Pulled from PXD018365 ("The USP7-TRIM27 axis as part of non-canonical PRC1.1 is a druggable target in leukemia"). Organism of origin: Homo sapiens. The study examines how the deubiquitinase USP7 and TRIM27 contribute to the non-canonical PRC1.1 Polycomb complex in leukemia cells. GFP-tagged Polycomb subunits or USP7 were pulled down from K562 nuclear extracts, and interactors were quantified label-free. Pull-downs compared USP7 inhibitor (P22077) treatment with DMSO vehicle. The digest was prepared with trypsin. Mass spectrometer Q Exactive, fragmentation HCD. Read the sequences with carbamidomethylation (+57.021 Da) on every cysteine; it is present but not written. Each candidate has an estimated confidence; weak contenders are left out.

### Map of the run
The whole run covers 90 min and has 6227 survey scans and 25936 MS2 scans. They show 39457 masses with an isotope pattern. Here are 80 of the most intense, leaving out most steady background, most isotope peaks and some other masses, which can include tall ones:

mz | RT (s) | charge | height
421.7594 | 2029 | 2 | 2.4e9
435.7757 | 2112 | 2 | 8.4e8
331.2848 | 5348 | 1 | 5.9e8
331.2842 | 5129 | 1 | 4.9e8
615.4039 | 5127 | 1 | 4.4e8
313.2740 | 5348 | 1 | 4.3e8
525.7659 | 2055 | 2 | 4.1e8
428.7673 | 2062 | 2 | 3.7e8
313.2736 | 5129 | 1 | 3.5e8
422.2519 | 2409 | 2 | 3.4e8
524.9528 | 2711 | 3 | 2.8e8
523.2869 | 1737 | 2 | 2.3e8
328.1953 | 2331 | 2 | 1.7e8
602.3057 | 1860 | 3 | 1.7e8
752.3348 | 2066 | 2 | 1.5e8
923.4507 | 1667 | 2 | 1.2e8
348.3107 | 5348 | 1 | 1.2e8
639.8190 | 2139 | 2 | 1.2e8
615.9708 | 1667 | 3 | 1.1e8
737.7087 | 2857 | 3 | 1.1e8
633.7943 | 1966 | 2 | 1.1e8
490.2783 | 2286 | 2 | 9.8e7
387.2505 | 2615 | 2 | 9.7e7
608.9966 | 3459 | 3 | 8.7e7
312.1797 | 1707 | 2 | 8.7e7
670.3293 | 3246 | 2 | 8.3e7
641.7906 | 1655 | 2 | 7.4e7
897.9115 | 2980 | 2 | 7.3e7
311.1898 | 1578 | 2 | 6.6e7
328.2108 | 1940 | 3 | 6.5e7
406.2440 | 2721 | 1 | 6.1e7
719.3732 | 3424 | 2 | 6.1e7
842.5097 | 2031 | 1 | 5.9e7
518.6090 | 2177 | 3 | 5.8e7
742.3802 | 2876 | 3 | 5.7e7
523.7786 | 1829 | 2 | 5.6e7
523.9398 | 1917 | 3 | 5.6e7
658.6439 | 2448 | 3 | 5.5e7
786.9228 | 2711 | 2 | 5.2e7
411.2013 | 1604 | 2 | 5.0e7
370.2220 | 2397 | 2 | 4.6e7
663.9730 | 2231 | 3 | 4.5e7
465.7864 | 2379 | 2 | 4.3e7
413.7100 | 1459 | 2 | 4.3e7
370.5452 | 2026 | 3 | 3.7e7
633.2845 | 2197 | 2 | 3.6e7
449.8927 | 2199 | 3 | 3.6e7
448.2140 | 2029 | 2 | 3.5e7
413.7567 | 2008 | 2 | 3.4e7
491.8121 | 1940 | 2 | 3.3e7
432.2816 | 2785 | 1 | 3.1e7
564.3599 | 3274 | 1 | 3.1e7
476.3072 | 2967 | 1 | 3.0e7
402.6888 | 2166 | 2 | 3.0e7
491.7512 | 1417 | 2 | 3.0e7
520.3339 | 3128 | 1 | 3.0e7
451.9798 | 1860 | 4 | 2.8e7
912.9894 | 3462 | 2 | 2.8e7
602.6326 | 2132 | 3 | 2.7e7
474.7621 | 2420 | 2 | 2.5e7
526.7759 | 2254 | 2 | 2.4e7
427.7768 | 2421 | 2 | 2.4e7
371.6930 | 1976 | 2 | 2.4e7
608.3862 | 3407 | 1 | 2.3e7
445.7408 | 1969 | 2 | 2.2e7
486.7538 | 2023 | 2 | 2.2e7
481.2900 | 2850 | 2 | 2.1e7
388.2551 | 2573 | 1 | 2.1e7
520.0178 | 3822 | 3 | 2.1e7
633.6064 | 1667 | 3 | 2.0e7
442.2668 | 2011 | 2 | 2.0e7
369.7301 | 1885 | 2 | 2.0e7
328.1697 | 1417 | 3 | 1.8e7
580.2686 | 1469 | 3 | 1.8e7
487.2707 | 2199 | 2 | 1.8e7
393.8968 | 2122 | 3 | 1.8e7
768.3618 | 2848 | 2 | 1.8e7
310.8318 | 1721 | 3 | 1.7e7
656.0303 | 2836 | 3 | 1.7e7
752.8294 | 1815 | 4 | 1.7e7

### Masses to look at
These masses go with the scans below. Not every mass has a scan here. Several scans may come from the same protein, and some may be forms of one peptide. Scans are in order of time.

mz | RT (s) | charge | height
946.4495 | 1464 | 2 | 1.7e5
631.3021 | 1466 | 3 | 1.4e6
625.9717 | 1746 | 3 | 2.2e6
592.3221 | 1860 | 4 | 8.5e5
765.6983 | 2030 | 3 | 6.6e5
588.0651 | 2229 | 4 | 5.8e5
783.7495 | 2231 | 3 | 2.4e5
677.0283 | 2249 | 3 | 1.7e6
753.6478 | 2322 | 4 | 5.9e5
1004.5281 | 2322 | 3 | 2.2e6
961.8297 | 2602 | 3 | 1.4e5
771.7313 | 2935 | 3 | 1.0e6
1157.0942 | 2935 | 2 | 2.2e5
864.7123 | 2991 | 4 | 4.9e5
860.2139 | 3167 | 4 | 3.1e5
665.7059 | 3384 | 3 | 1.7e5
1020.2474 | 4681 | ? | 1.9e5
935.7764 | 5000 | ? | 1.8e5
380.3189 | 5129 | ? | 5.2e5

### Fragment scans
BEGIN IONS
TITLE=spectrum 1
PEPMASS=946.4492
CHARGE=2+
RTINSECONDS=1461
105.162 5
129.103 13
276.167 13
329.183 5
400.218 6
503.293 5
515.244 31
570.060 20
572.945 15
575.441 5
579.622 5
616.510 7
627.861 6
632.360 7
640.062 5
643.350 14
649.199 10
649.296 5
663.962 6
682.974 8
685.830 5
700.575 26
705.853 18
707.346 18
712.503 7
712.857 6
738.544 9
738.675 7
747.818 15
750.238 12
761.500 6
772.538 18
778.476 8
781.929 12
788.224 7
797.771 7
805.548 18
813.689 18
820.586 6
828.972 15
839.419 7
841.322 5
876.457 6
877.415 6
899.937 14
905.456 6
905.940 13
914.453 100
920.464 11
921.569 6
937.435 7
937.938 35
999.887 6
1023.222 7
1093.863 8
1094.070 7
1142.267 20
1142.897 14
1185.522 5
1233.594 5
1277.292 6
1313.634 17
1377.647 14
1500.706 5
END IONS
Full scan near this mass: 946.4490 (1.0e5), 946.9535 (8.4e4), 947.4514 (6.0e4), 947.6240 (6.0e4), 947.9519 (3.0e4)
Possible peptides: {"KAEADGSGQQNVGM[+15.9949]NLTR": "90%"}
Explained peaks: 276.167 is y_2, 329.183 is b_3, 400.218 is b_4, 503.293 is y_4, 515.244 is b_5, 643.350 is y_6-64, 707.346 is y_6, 914.453 is precursor-64^2, 920.464 is y_8, 937.435 is precursor-18^2, 937.938 is precursor-17^2, 1233.594 is y_11, 1377.647 is y_13

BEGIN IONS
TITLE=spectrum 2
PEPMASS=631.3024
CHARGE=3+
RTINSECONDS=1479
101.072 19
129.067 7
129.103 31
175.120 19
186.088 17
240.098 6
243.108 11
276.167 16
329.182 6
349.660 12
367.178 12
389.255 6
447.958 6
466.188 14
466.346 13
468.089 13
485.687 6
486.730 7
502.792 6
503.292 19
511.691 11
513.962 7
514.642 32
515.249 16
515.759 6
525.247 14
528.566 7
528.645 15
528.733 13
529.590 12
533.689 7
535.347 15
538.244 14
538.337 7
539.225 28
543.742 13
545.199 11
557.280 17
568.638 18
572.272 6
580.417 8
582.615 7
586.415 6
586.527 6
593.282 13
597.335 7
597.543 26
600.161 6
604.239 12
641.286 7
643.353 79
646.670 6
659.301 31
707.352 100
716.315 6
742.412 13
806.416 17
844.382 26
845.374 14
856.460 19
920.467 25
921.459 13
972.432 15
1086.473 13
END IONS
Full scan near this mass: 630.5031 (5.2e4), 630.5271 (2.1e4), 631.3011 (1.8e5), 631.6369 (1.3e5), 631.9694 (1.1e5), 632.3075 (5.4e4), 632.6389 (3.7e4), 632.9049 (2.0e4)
Same neutral mass as scan 1, at another charge and at about the same time. Recurring here: that scan's b_3, b_5, y_2, y_4, y_6 and y_8.
Possible peptides: {"KAEADGSGQQNVGM[+15.9949]NLTR": "99%"}
Explained peaks: 101.072 is Q immonium, 175.120 is y_1, 276.167 is y_2, 329.182 is b_3, 349.660 is b_8-18^2, 389.255 is y_3, 486.730 is b_10^2, 503.292 is y_4, 515.249 is b_5, 515.759 is y_9-18^2, 543.742 is b_11^2, 572.272 is b_6, 593.282 is b_12^2, 641.286 is b_7-18, 643.353 is y_6-64, 659.301 is b_7, 707.352 is y_6, 716.315 is b_8, 806.416 is y_7, 844.382 is b_9, 856.460 is y_8-64, 920.467 is y_8, 972.432 is b_10, 1086.473 is b_11

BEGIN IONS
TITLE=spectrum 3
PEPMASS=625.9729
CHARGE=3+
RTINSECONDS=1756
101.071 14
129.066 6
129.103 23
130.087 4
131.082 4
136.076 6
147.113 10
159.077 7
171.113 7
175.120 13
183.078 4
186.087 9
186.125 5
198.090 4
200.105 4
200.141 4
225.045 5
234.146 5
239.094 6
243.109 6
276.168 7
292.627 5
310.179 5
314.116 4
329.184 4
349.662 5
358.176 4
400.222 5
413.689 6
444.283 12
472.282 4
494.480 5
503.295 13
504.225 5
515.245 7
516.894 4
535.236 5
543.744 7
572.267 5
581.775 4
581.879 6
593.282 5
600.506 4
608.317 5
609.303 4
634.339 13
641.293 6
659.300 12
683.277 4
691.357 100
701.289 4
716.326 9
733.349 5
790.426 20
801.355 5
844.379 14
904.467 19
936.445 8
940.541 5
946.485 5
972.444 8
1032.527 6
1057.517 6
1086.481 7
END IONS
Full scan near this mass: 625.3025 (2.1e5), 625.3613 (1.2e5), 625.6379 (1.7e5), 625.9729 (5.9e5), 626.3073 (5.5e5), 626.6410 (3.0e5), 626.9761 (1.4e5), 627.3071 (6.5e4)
Compared with scan 1, the neutral mass is about 15.99 Da lighter. Recurring here: scan 1's b_3, b_4, b_5, y_2 and y_4. Moved by the same mass: scan 1's y_6 to 691.357, y_8 to 904.467.
Possible peptides: {"KAEADGSGQQNVGMNLTR": "99%"}
Explained peaks: 101.071 is Q immonium, 175.120 is y_1, 186.087 is internal GQ, 186.125 is y_3-18^2, 200.141 is b_2, 243.109 is internal QN, 276.168 is y_2, 329.184 is b_3, 349.662 is b_8-18^2, 400.222 is b_4, 413.689 is b_9-18^2, 503.295 is y_4, 515.245 is b_5, 535.236 is b_11-17^2, 543.744 is b_11^2, 572.267 is b_6, 593.282 is b_12^2, 609.303 is y_11^2, 634.339 is y_5, 641.293 is b_7-18, 659.300 is b_7, 691.357 is y_6, 716.326 is b_8, 790.426 is y_7, 844.379 is b_9, 904.467 is y_8, 972.444 is b_10, 1032.527 is y_9, 1086.481 is b_11

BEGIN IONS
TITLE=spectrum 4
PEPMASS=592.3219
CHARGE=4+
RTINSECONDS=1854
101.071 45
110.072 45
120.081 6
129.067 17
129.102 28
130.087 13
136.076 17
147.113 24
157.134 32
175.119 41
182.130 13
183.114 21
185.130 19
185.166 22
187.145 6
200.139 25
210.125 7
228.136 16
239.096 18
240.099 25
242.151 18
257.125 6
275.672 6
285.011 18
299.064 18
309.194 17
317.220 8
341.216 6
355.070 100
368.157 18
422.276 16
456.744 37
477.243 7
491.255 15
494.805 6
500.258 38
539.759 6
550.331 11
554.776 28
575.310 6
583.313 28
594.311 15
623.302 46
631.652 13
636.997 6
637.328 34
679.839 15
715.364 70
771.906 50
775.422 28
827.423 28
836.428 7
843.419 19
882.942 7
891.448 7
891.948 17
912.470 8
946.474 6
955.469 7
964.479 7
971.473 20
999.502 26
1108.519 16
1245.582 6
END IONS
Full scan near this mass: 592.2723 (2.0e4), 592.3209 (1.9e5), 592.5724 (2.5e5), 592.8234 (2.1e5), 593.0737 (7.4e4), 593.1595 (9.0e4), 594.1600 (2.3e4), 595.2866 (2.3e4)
Possible peptides: {"QVVIQQQIAIHHQQQFQHR": "99%"}
Explained peaks: 101.071 is a_1, 110.072 is H immonium, 120.081 is F immonium, 157.134 is internal IA-28, 175.119 is y_1, 185.130 is internal IA, 200.139 is a_2, 210.125 is b_2-18, 228.136 is b_2, 242.151 is internal IQ, 257.125 is internal QQ, 309.194 is b_3-18, 341.216 is internal VIQ, 422.276 is b_4-18, 477.243 is y_11^3, 550.331 is b_5-18, 554.776 is y_8^2, 623.302 is y_9^2, 679.839 is y_10^2, 715.364 is y_5, 771.906 is y_12^2, 827.423 is y_13-17^2, 843.419 is y_6, 891.448 is y_14-17^2, 955.469 is y_15-17^2, 971.473 is y_7, 1108.519 is y_8, 1245.582 is y_9

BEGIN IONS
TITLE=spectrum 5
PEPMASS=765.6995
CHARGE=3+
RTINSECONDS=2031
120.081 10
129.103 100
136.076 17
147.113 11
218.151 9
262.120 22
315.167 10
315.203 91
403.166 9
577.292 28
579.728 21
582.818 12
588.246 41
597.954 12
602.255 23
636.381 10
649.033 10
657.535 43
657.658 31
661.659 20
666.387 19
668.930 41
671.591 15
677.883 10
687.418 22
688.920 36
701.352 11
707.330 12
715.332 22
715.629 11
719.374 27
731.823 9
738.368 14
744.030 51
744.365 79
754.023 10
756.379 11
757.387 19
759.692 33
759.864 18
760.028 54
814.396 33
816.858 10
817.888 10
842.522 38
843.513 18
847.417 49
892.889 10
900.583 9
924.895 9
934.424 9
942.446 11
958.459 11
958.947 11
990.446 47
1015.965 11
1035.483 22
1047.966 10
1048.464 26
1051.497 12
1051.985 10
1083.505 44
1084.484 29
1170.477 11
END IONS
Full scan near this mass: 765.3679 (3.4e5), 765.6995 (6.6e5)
Possible peptides: {"KADSEEERDDVSTLGSM[+15.9949]LPAK via the M+1 peak": "99%"}
Explained peaks: 129.103 is y_1-18, 147.113 is y_1, 218.151 is y_2, 315.167 is b_3, 315.203 is y_3, 579.728 is b_10-17^2, 588.246 is b_10^2, 701.352 is y_7-18, 719.374 is y_7, 731.823 is b_13^2, 744.030 is precursor-64^3, 744.365 is precursor-64^3+i, 759.692 is precursor-17^3, 760.028 is precursor-17^3+i, 816.858 is b_15^2, 924.895 is b_17-18^2, 990.446 is b_18^2, 1047.966 is y_19^2, 1048.464 is y_19^2+i, 1051.497 is y_20-64^2, 1083.505 is y_20^2

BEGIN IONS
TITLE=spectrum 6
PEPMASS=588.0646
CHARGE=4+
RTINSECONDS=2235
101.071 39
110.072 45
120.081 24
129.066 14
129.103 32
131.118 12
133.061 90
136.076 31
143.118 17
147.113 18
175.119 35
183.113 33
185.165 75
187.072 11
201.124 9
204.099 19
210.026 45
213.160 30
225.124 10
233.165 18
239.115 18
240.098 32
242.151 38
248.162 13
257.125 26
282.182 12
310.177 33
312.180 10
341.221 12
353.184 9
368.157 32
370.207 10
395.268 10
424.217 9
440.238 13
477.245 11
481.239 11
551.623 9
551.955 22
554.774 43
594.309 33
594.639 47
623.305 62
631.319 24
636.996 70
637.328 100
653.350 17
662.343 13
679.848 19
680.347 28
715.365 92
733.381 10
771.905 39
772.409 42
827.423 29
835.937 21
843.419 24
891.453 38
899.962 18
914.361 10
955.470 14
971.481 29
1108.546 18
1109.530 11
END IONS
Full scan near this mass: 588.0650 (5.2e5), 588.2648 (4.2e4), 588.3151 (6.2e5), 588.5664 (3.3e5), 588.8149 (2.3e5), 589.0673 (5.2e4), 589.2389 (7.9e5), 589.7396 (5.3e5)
Compared with scan 4, this peptide measures about 17.03 Da lighter. The peaks in common include scan 4's y_5, y_6, y_7, y_8^2, y_9^2, y_10^2, y_11^3 and y_12^2.
Possible peptides: {"[-17.0265]-QVVIQQQIAIHHQQQFQHR": "99%"}
Explained peaks: 101.071 is Q immonium, 110.072 is H immonium, 120.081 is F immonium, 175.119 is y_1, 183.113 is a_2, 185.165 is internal VI-28, 213.160 is internal VI, 242.151 is internal IQ, 257.125 is internal QQ, 282.182 is a_3, 310.177 is b_3, 312.180 is y_2, 341.221 is internal VIQ, 370.207 is internal IQQ, 440.238 is y_3, 477.245 is y_11^3, 554.774 is y_8^2, 623.305 is y_9^2, 662.343 is b_6-17, 679.848 is y_10^2, 680.347 is y_10^2+i, 715.365 is y_5, 771.905 is y_12^2, 772.409 is y_12^2+i, 827.423 is y_13-17^2, 835.937 is y_13^2, 843.419 is y_6, 891.453 is y_14-17^2, 899.962 is y_14^2, 971.481 is y_7, 1108.546 is y_8

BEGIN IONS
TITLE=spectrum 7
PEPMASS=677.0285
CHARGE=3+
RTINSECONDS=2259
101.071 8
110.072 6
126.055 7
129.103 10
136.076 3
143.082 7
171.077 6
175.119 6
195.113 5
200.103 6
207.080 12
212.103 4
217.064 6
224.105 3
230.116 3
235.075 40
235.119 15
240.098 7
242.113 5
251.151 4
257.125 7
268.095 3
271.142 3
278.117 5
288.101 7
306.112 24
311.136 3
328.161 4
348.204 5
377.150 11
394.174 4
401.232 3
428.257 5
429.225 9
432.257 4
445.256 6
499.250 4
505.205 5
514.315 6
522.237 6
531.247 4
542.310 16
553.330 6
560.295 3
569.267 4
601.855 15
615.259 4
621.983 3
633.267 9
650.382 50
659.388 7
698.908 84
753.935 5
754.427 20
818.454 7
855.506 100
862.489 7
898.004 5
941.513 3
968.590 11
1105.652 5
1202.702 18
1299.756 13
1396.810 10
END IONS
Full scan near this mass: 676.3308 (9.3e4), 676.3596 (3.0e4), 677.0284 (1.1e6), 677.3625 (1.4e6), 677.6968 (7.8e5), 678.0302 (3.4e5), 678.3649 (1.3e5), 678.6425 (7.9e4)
Possible peptides: {"M[+15.9949]SAAQQPPPHIPVQVVGTR": "99%"}
Explained peaks: 101.071 is Q immonium, 110.072 is H immonium, 143.082 is internal AA, 171.077 is b_2-64, 175.119 is y_1, 195.113 is internal PP, 200.103 is internal AQ, 207.080 is a_2, 212.103 is internal SAA-18, 217.064 is b_2-18, 230.116 is internal SAA, 235.075 is b_2, 235.119 is internal PH, 242.113 is b_3-64, 251.151 is internal HI, 257.125 is internal QQ, 271.142 is internal AAQ, 278.117 is a_3, 288.101 is b_3-18, 306.112 is b_3, 328.161 is internal AQQ, 348.204 is internal PHI, 377.150 is b_4, 428.257 is y_8^2, 429.225 is internal PPPH, 432.257 is y_4, 445.256 is internal PPHI, 505.205 is b_5, 522.237 is b_10-18^2, 531.247 is b_10^2, 542.310 is internal PPPHI, 553.330 is y_10^2, 569.267 is b_6-64, 601.855 is y_11^2, 615.259 is b_6-18, 633.267 is b_6, 650.382 is y_12^2, 659.388 is y_6, 698.908 is y_13^2, 753.935 is y_14-18^2, 754.427 is y_14-17^2, 818.454 is y_15-17^2, 855.506 is y_8, 862.489 is y_16^2, 898.004 is y_17^2, 941.513 is y_18^2, 968.590 is y_9, 1105.652 is y_10, 1202.702 is y_11, 1299.756 is y_12, 1396.810 is y_13

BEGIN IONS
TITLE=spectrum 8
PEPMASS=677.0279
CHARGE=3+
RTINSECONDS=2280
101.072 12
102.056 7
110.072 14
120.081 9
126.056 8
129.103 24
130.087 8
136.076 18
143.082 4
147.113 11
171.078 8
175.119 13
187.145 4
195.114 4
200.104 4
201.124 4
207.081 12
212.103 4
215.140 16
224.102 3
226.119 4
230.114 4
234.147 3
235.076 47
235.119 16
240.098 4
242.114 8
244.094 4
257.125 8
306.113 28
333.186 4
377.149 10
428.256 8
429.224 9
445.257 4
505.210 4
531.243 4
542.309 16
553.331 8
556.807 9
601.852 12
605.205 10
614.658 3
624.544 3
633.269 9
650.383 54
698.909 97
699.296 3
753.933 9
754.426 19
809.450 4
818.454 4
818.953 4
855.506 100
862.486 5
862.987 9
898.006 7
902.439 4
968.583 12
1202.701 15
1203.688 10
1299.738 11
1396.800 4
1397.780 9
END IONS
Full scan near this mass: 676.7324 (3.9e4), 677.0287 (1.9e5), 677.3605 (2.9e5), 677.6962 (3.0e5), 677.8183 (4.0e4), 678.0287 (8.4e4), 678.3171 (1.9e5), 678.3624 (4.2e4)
Same precursor as scan 7 and at about the same time. Shared peaks include that scan's y_11, y_11^2, y_12, y_12^2, y_13, y_13^2, y_16^2 and y_17^2.
Possible peptides: {"M[+15.9949]SAAQQPPPHIPVQVVGTR": "99%"}
Explained peaks: 101.072 is Q immonium, 110.072 is H immonium, 143.082 is internal AA, 171.078 is b_2-64, 175.119 is y_1, 195.114 is internal PP, 200.104 is internal AQ, 207.081 is a_2, 212.103 is internal SAA-18, 226.119 is internal QP, 230.114 is internal SAA, 235.076 is b_2, 235.119 is internal PH, 242.114 is b_3-64, 257.125 is internal QQ, 306.113 is b_3, 333.186 is y_3, 377.149 is b_4, 428.256 is y_8^2, 429.224 is internal PPPH, 445.257 is internal PPHI, 505.210 is b_5, 531.243 is b_10^2, 542.309 is internal PPPHI, 553.331 is y_10^2, 601.852 is y_11^2, 633.269 is b_6, 650.383 is y_12^2, 698.909 is y_13^2, 753.933 is y_14-18^2, 754.426 is y_14-17^2, 818.454 is y_15-17^2, 818.953 is y_15-17^2+i, 855.506 is y_8, 862.486 is y_16^2, 862.987 is y_16^2+i, 898.006 is y_17^2, 968.583 is y_9, 1202.701 is y_11, 1299.738 is y_12, 1396.800 is y_13

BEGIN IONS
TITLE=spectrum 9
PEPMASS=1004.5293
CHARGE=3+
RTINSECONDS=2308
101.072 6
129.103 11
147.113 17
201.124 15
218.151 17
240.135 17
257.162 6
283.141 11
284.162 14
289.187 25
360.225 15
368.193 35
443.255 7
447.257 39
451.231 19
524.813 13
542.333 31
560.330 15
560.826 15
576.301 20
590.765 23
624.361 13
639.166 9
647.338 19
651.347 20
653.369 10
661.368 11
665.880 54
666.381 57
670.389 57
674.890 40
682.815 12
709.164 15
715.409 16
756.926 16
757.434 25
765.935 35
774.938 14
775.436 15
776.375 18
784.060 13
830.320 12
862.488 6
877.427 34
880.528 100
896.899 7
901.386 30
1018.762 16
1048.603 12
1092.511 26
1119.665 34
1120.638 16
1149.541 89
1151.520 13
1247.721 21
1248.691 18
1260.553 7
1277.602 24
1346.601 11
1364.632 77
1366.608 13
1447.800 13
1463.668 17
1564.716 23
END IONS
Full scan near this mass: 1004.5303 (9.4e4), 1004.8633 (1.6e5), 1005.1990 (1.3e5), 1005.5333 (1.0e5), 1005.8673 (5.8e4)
Possible peptides: {"KGTGVVQPLPAAQTVTVSQGSQTEAESAAAK": "99%"}
Explained peaks: 101.072 is Q immonium, 129.103 is y_1-18, 147.113 is y_1, 201.124 is y_2-17, 218.151 is y_2, 240.135 is internal PAA, 289.187 is y_3, 360.225 is y_4, 368.193 is internal PAAQ, 443.255 is b_5, 447.257 is y_5, 524.813 is b_11^2, 542.333 is b_6, 560.330 is b_12^2, 560.826 is b_12^2+i, 576.301 is y_6, 624.361 is b_13^2, 647.338 is y_7, 653.369 is b_7-17, 665.880 is b_14-18^2, 666.381 is b_14-17^2, 670.389 is b_7, 674.890 is b_14^2, 682.815 is y_14^2, 715.409 is b_15-18^2, 765.935 is b_16-18^2, 774.938 is b_16^2, 775.436 is b_16^2+i, 776.375 is y_8, 877.427 is y_9, 880.528 is b_9, 1048.603 is b_11, 1092.511 is y_11, 1119.665 is b_12, 1149.541 is y_12, 1247.721 is b_13, 1260.553 is y_13-17, 1277.602 is y_13, 1346.601 is y_14-18, 1364.632 is y_14

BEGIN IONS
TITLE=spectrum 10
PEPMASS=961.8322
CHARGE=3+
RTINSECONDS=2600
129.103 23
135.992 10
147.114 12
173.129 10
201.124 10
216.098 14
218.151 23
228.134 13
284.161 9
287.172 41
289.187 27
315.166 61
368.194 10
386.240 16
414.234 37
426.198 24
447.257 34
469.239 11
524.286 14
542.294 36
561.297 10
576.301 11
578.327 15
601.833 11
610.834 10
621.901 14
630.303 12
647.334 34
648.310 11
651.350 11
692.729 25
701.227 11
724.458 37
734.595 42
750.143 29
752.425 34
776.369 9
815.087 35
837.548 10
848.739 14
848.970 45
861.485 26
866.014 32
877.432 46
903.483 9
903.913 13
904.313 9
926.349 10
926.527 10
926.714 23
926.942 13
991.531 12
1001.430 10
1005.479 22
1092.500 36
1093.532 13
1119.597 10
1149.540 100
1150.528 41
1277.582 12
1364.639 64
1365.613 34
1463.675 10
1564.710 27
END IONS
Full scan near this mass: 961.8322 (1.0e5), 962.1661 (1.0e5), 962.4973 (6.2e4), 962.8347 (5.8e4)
Against scan 9, this peptide measures about 128.09 Da lighter. Recurring here: that scan's y_6, y_7, y_8, y_9, y_11, y_12, y_13 and y_14. Shifted by that mass: that scan's b_5 to 315.166 (b_4 here), b_6 to 414.234 (b_5 here), b_7 to 542.294 (b_6 here), b_9 to 752.425 (b_8 here).
Possible peptides: {"GTGVVQPLPAAQTVTVSQGSQTEAESAAAK": "99%"}
Explained peaks: 129.103 is y_1-18, 147.114 is y_1, 201.124 is y_2-17, 216.098 is b_3, 218.151 is y_2, 228.134 is internal VQ, 287.172 is a_4, 289.187 is y_3, 315.166 is b_4, 368.194 is internal PAAQ, 386.240 is a_5, 414.234 is b_5, 447.257 is y_5, 469.239 is internal PAAQT, 524.286 is b_6-18, 542.294 is b_6, 576.301 is y_6, 578.327 is internal PLPAAQ, 630.303 is y_7-17, 647.334 is y_7, 752.425 is b_8, 776.369 is y_8, 877.432 is y_9, 903.483 is b_10-17, 1005.479 is y_10, 1092.500 is y_11, 1119.597 is b_12, 1149.540 is y_12, 1277.582 is y_13, 1364.639 is y_14, 1463.675 is y_15

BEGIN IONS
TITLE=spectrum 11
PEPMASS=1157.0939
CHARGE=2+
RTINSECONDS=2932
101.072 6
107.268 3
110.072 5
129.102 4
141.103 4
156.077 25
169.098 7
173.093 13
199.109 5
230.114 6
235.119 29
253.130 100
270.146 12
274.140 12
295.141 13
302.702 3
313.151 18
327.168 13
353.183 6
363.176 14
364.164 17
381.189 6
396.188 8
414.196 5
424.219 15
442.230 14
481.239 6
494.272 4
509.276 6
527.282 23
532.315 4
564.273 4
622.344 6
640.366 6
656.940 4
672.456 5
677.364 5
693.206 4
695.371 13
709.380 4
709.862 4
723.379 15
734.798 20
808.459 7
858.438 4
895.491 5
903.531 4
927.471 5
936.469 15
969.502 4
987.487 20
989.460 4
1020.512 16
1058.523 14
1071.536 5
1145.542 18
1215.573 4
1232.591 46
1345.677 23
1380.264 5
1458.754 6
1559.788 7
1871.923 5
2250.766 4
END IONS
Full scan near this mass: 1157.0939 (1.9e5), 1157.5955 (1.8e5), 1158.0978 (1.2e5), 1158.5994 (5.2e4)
Possible peptides: {"TATPAPSQTLISSATYTQIQPH": "99%"}
Explained peaks: 101.072 is Q immonium, 110.072 is H immonium, 141.103 is internal PA-28, 156.077 is y_1, 169.098 is internal PA, 173.093 is b_2, 199.109 is internal TP, 230.114 is internal QT, 235.119 is y_2-18, 253.130 is y_2, 270.146 is internal ATP, 274.140 is b_3, 295.141 is internal PSQ-18, 313.151 is internal PSQ, 353.183 is b_4-18, 363.176 is y_3-18, 364.164 is y_3-17, 381.189 is y_3, 414.196 is internal PSQT, 424.219 is b_5-18, 442.230 is b_5, 481.239 is internal PAPSQ, 494.272 is y_4, 527.282 is internal PSQTL, 640.366 is internal PSQTLI, 723.379 is y_6, 927.471 is y_17-18^2, 936.469 is y_17^2, 987.487 is y_8, 1020.512 is y_19^2, 1058.523 is y_9, 1145.542 is y_10, 1215.573 is y_11-17, 1232.591 is y_11, 1345.677 is y_12, 1458.754 is y_13, 1559.788 is y_14, 1871.923 is y_17

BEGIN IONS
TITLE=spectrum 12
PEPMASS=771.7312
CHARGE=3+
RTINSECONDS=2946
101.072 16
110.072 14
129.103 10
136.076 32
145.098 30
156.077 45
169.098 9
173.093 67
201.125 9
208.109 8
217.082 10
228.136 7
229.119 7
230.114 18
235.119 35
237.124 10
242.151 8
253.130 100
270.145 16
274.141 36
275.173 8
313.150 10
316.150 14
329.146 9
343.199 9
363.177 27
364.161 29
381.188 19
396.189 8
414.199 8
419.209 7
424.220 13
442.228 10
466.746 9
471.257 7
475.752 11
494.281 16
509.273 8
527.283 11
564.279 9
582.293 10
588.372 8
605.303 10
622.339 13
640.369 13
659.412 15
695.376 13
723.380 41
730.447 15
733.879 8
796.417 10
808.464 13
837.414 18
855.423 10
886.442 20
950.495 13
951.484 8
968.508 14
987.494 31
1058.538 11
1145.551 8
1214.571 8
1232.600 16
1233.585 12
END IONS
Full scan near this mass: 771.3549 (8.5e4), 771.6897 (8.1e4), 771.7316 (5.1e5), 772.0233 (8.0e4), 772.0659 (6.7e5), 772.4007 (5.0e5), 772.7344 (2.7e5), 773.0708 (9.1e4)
Same neutral mass as scan 11, at another charge and at about the same time. Shared peaks include that scan's y_2, y_3, y_4, y_6, y_8, y_9, y_10 and y_11.
Possible peptides: {"TATPAPSQTLISSATYTQIQPH": "99%"}
Explained peaks: 101.072 is Q immonium, 110.072 is H immonium, 136.076 is Y immonium, 145.098 is a_2, 156.077 is y_1, 169.098 is internal PA, 173.093 is b_2, 201.125 is internal IS, 230.114 is internal QT, 235.119 is y_2-18, 242.151 is internal QI, 253.130 is y_2, 270.145 is internal ATP, 274.141 is b_3, 313.150 is internal PSQ, 343.199 is internal QTL, 363.177 is y_3-18, 364.161 is y_3-17, 381.188 is y_3, 414.199 is internal PSQT, 424.220 is b_5-18, 442.228 is b_5, 471.257 is internal TQIQ, 494.281 is y_4, 527.283 is internal PSQTL, 564.279 is y_10-18^2, 582.293 is internal PAPSQT, 605.303 is y_5-17, 622.339 is y_5, 640.369 is internal PSQTLI, 723.380 is y_6, 837.414 is b_9-18, 855.423 is b_9, 886.442 is y_7, 950.495 is b_10-18, 951.484 is b_10-17, 968.508 is b_10, 987.494 is y_8, 1058.538 is y_9, 1145.551 is y_10, 1214.571 is y_11-18, 1232.600 is y_11

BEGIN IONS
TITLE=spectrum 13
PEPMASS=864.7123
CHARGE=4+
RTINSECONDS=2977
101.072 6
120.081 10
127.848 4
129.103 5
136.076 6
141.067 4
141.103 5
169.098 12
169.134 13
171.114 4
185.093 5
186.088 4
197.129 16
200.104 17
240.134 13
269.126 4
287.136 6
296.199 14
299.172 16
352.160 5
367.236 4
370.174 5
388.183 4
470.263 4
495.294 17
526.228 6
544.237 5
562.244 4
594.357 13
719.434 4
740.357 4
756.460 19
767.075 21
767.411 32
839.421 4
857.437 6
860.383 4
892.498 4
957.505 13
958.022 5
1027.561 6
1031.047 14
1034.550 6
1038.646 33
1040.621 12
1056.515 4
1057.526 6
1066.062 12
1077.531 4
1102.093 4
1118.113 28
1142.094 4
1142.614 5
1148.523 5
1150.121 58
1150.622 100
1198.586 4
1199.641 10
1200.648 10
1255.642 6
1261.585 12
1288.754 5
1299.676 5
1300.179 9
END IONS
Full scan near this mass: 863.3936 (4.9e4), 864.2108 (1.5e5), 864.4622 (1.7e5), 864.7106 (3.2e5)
Possible peptides: {"GGATTSSPVVAQVPAAFYM[+15.9949]QSVHLPGKPQTLAVK via the M+2 peak": "50%", "GGATTSSPVVAQVPAAFYM[+15.9949]Q[+0.9840]SVHLPGKPQTLAVK via the M+1 peak": "30%", "GGATTSSPVVAQ[+0.9840]VPAAFYM[+15.9949]QSVHLPGKPQTLAVK via the M+1 peak": "10%"}
The extra dalton could be deamidation or an isotope peak.
Explained peaks (top candidate): 101.072 is Q immonium, 120.081 is F immonium, 129.103 is y_1-18, 136.076 is Y immonium, 186.088 is b_3, 240.134 is internal PAA, 269.126 is b_4-18, 287.136 is b_4, 296.199 is internal PVV, 299.172 is internal VAQ, 367.236 is internal PVVA, 370.174 is b_5-18, 388.183 is b_5, 495.294 is internal PVVAQ, 544.237 is b_7-18, 562.244 is b_7, 594.357 is internal PVVAQV, 740.357 is b_9-18, 756.460 is y_7, 767.075 is y_21^3, 767.411 is y_21^3+i, 839.421 is b_10-18, 857.437 is b_10, 1038.646 is y_10, 1056.515 is b_12, 1057.526 is b_12+i, 1066.062 is y_19^2, 1118.113 is y_21-64^2, 1150.121 is y_21^2, 1150.622 is y_21^2+i, 1199.641 is y_22^2, 1288.754 is y_12

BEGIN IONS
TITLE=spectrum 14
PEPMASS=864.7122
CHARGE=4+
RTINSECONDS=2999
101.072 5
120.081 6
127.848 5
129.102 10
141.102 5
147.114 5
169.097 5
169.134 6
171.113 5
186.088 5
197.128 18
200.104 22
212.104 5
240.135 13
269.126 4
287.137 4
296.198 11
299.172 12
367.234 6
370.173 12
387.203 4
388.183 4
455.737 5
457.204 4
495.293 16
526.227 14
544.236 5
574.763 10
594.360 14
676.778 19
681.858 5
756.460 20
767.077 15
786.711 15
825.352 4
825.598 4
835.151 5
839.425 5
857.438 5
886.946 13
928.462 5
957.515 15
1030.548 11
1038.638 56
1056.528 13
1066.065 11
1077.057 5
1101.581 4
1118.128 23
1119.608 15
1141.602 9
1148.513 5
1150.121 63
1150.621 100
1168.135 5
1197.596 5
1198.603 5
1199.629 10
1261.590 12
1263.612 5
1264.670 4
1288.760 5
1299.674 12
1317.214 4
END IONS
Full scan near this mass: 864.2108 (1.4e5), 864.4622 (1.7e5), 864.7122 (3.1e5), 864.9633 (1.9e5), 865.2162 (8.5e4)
Possible peptides: {"GGATTSSPVVAQVPAAFYM[+15.9949]QSVHLPGKPQTLAVK via the M+2 peak": "90%"}
Explained peaks: 101.072 is Q immonium, 120.081 is F immonium, 129.102 is y_1-18, 147.114 is y_1, 186.088 is b_3, 240.135 is internal PAA, 269.126 is b_4-18, 287.137 is b_4, 296.198 is internal PVV, 299.172 is internal VAQ, 367.234 is internal PVVA, 370.173 is b_5-18, 387.203 is internal PAAF, 388.183 is b_5, 457.204 is b_6-18, 495.293 is internal PVVAQ, 544.236 is b_7-18, 594.360 is internal PVVAQV, 756.460 is y_7, 767.077 is y_21^3, 839.425 is b_10-18, 857.438 is b_10, 928.462 is b_11, 1030.548 is y_18^2, 1038.638 is y_10, 1056.528 is b_12, 1066.065 is y_19^2, 1101.581 is y_20^2, 1141.602 is y_21-17^2, 1150.121 is y_21^2, 1150.621 is y_21^2+i, 1199.629 is y_22^2, 1288.760 is y_12

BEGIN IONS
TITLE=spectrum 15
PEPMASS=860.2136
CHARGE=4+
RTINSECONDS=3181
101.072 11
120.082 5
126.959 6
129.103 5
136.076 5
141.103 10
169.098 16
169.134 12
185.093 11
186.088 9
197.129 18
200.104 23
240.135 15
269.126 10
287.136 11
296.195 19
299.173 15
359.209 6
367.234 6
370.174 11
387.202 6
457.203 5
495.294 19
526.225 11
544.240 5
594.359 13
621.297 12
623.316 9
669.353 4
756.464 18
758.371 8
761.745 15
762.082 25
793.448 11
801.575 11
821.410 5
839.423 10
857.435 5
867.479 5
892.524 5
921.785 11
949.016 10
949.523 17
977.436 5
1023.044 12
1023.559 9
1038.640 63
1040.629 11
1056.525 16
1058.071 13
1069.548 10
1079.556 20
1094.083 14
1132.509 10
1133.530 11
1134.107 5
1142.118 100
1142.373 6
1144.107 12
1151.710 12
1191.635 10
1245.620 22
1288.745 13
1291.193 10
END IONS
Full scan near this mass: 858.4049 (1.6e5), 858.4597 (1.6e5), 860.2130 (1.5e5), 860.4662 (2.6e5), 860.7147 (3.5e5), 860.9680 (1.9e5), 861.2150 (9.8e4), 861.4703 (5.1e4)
Possible peptides: {"GGATTSSPVVAQVPAAFYMQSVHLPGKPQTLAVK": "90%"}
Explained peaks: 101.072 is Q immonium, 120.082 is F immonium, 129.103 is y_1-18, 136.076 is Y immonium, 141.103 is internal PA-28, 169.098 is internal PA, 169.134 is internal PV-28, 185.093 is internal SP, 186.088 is b_3, 197.129 is internal PV, 200.104 is internal AQ, 240.135 is internal PAA, 269.126 is b_4-18, 287.136 is b_4, 296.195 is internal PVV, 299.173 is internal VAQ, 367.234 is internal PVVA, 370.174 is b_5-18, 387.202 is internal PAAF, 457.203 is b_6-18, 495.294 is internal PVVAQ, 544.240 is b_7-18, 594.359 is internal PVVAQV, 756.464 is y_7, 758.371 is b_9, 761.745 is y_21^3, 762.082 is y_21^3+i, 793.448 is y_15-17^2, 839.423 is b_10-18, 857.435 is b_10, 867.479 is y_16^2, 949.016 is y_17^2, 949.523 is y_17^2+i, 1038.640 is y_10, 1056.525 is b_12, 1058.071 is y_19^2, 1142.118 is y_21^2, 1151.710 is y_11, 1191.635 is y_22^2, 1291.193 is y_24^2

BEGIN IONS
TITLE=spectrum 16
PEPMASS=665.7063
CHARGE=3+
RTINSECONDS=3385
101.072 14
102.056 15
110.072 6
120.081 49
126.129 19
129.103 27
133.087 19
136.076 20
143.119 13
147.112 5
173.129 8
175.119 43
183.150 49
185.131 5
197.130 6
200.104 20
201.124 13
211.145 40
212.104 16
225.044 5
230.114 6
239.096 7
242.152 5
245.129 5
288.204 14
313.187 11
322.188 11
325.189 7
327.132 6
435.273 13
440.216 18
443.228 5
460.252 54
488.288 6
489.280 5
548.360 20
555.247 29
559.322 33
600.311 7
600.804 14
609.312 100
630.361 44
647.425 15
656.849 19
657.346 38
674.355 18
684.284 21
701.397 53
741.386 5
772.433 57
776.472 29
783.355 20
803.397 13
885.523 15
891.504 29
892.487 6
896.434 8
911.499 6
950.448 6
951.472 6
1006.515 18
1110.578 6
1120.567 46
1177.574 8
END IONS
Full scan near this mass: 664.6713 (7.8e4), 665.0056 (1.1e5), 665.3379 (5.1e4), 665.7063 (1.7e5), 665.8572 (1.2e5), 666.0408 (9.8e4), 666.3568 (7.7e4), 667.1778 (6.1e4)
Possible peptides: {"GTAQAQALGLAQLAAAVPTSR": "99%"}
Explained peaks: 101.072 is Q immonium, 175.119 is y_1, 212.104 is b_3-18, 230.114 is b_3, 242.152 is internal ALG, 313.187 is internal QAL, 443.228 is y_4-17, 460.252 is y_4, 559.322 is y_5, 630.361 is y_6, 701.397 is y_7, 741.386 is b_8, 772.433 is y_8, 885.523 is y_9, 911.499 is b_10

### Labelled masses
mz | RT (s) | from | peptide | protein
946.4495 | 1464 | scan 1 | KAEADGSGQQNVGM[+15.9949]NLTR | PHC1
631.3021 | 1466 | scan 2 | KAEADGSGQQNVGM[+15.9949]NLTR | PHC1
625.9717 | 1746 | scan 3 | KAEADGSGQQNVGMNLTR | PHC1
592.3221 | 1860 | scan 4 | QVVIQQQIAIHHQQQFQHR | PHC1
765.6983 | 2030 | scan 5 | KADSEEERDDVSTLGSM[+15.9949]LPAK via the M+1 peak | PHC1
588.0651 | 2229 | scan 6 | [-17.0265]-QVVIQQQIAIHHQQQFQHR | PHC1
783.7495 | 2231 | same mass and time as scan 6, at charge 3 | [-17.0265]-QVVIQQQIAIHHQQQFQHR | PHC1
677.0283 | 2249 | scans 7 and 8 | M[+15.9949]SAAQQPPPHIPVQVVGTR | PHC1
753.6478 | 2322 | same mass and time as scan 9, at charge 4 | KGTGVVQPLPAAQTVTVSQGSQTEAESAAAK | PHC1
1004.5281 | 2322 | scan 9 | KGTGVVQPLPAAQTVTVSQGSQTEAESAAAK | PHC1
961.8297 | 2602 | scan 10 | GTGVVQPLPAAQTVTVSQGSQTEAESAAAK | PHC1
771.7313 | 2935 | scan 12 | TATPAPSQTLISSATYTQIQPH | PHC1
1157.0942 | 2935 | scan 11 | TATPAPSQTLISSATYTQIQPH | PHC1
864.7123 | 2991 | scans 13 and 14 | GGATTSSPVVAQVPAAFYM[+15.9949]QSVHLPGKPQTLAVK via the M+2 peak | PHC1
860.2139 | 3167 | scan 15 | GGATTSSPVVAQVPAAFYMQSVHLPGKPQTLAVK | PHC1
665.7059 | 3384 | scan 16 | GTAQAQALGLAQLAAAVPTSR | PHC1
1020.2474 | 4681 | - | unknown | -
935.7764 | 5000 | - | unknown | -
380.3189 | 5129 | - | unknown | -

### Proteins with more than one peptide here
- Scans 1, 2, 3, 4, 5, 6, 7, 8, 9, 10, 11, 12, 13, 14, 15 and 16: 9 peptides of Polyhomeotic-like protein 1 (PHC1, P78364). These scans cover residues 307-377, 392-410, 515-533, 536-556, 607-640 and 642-662 of its 1004 residues.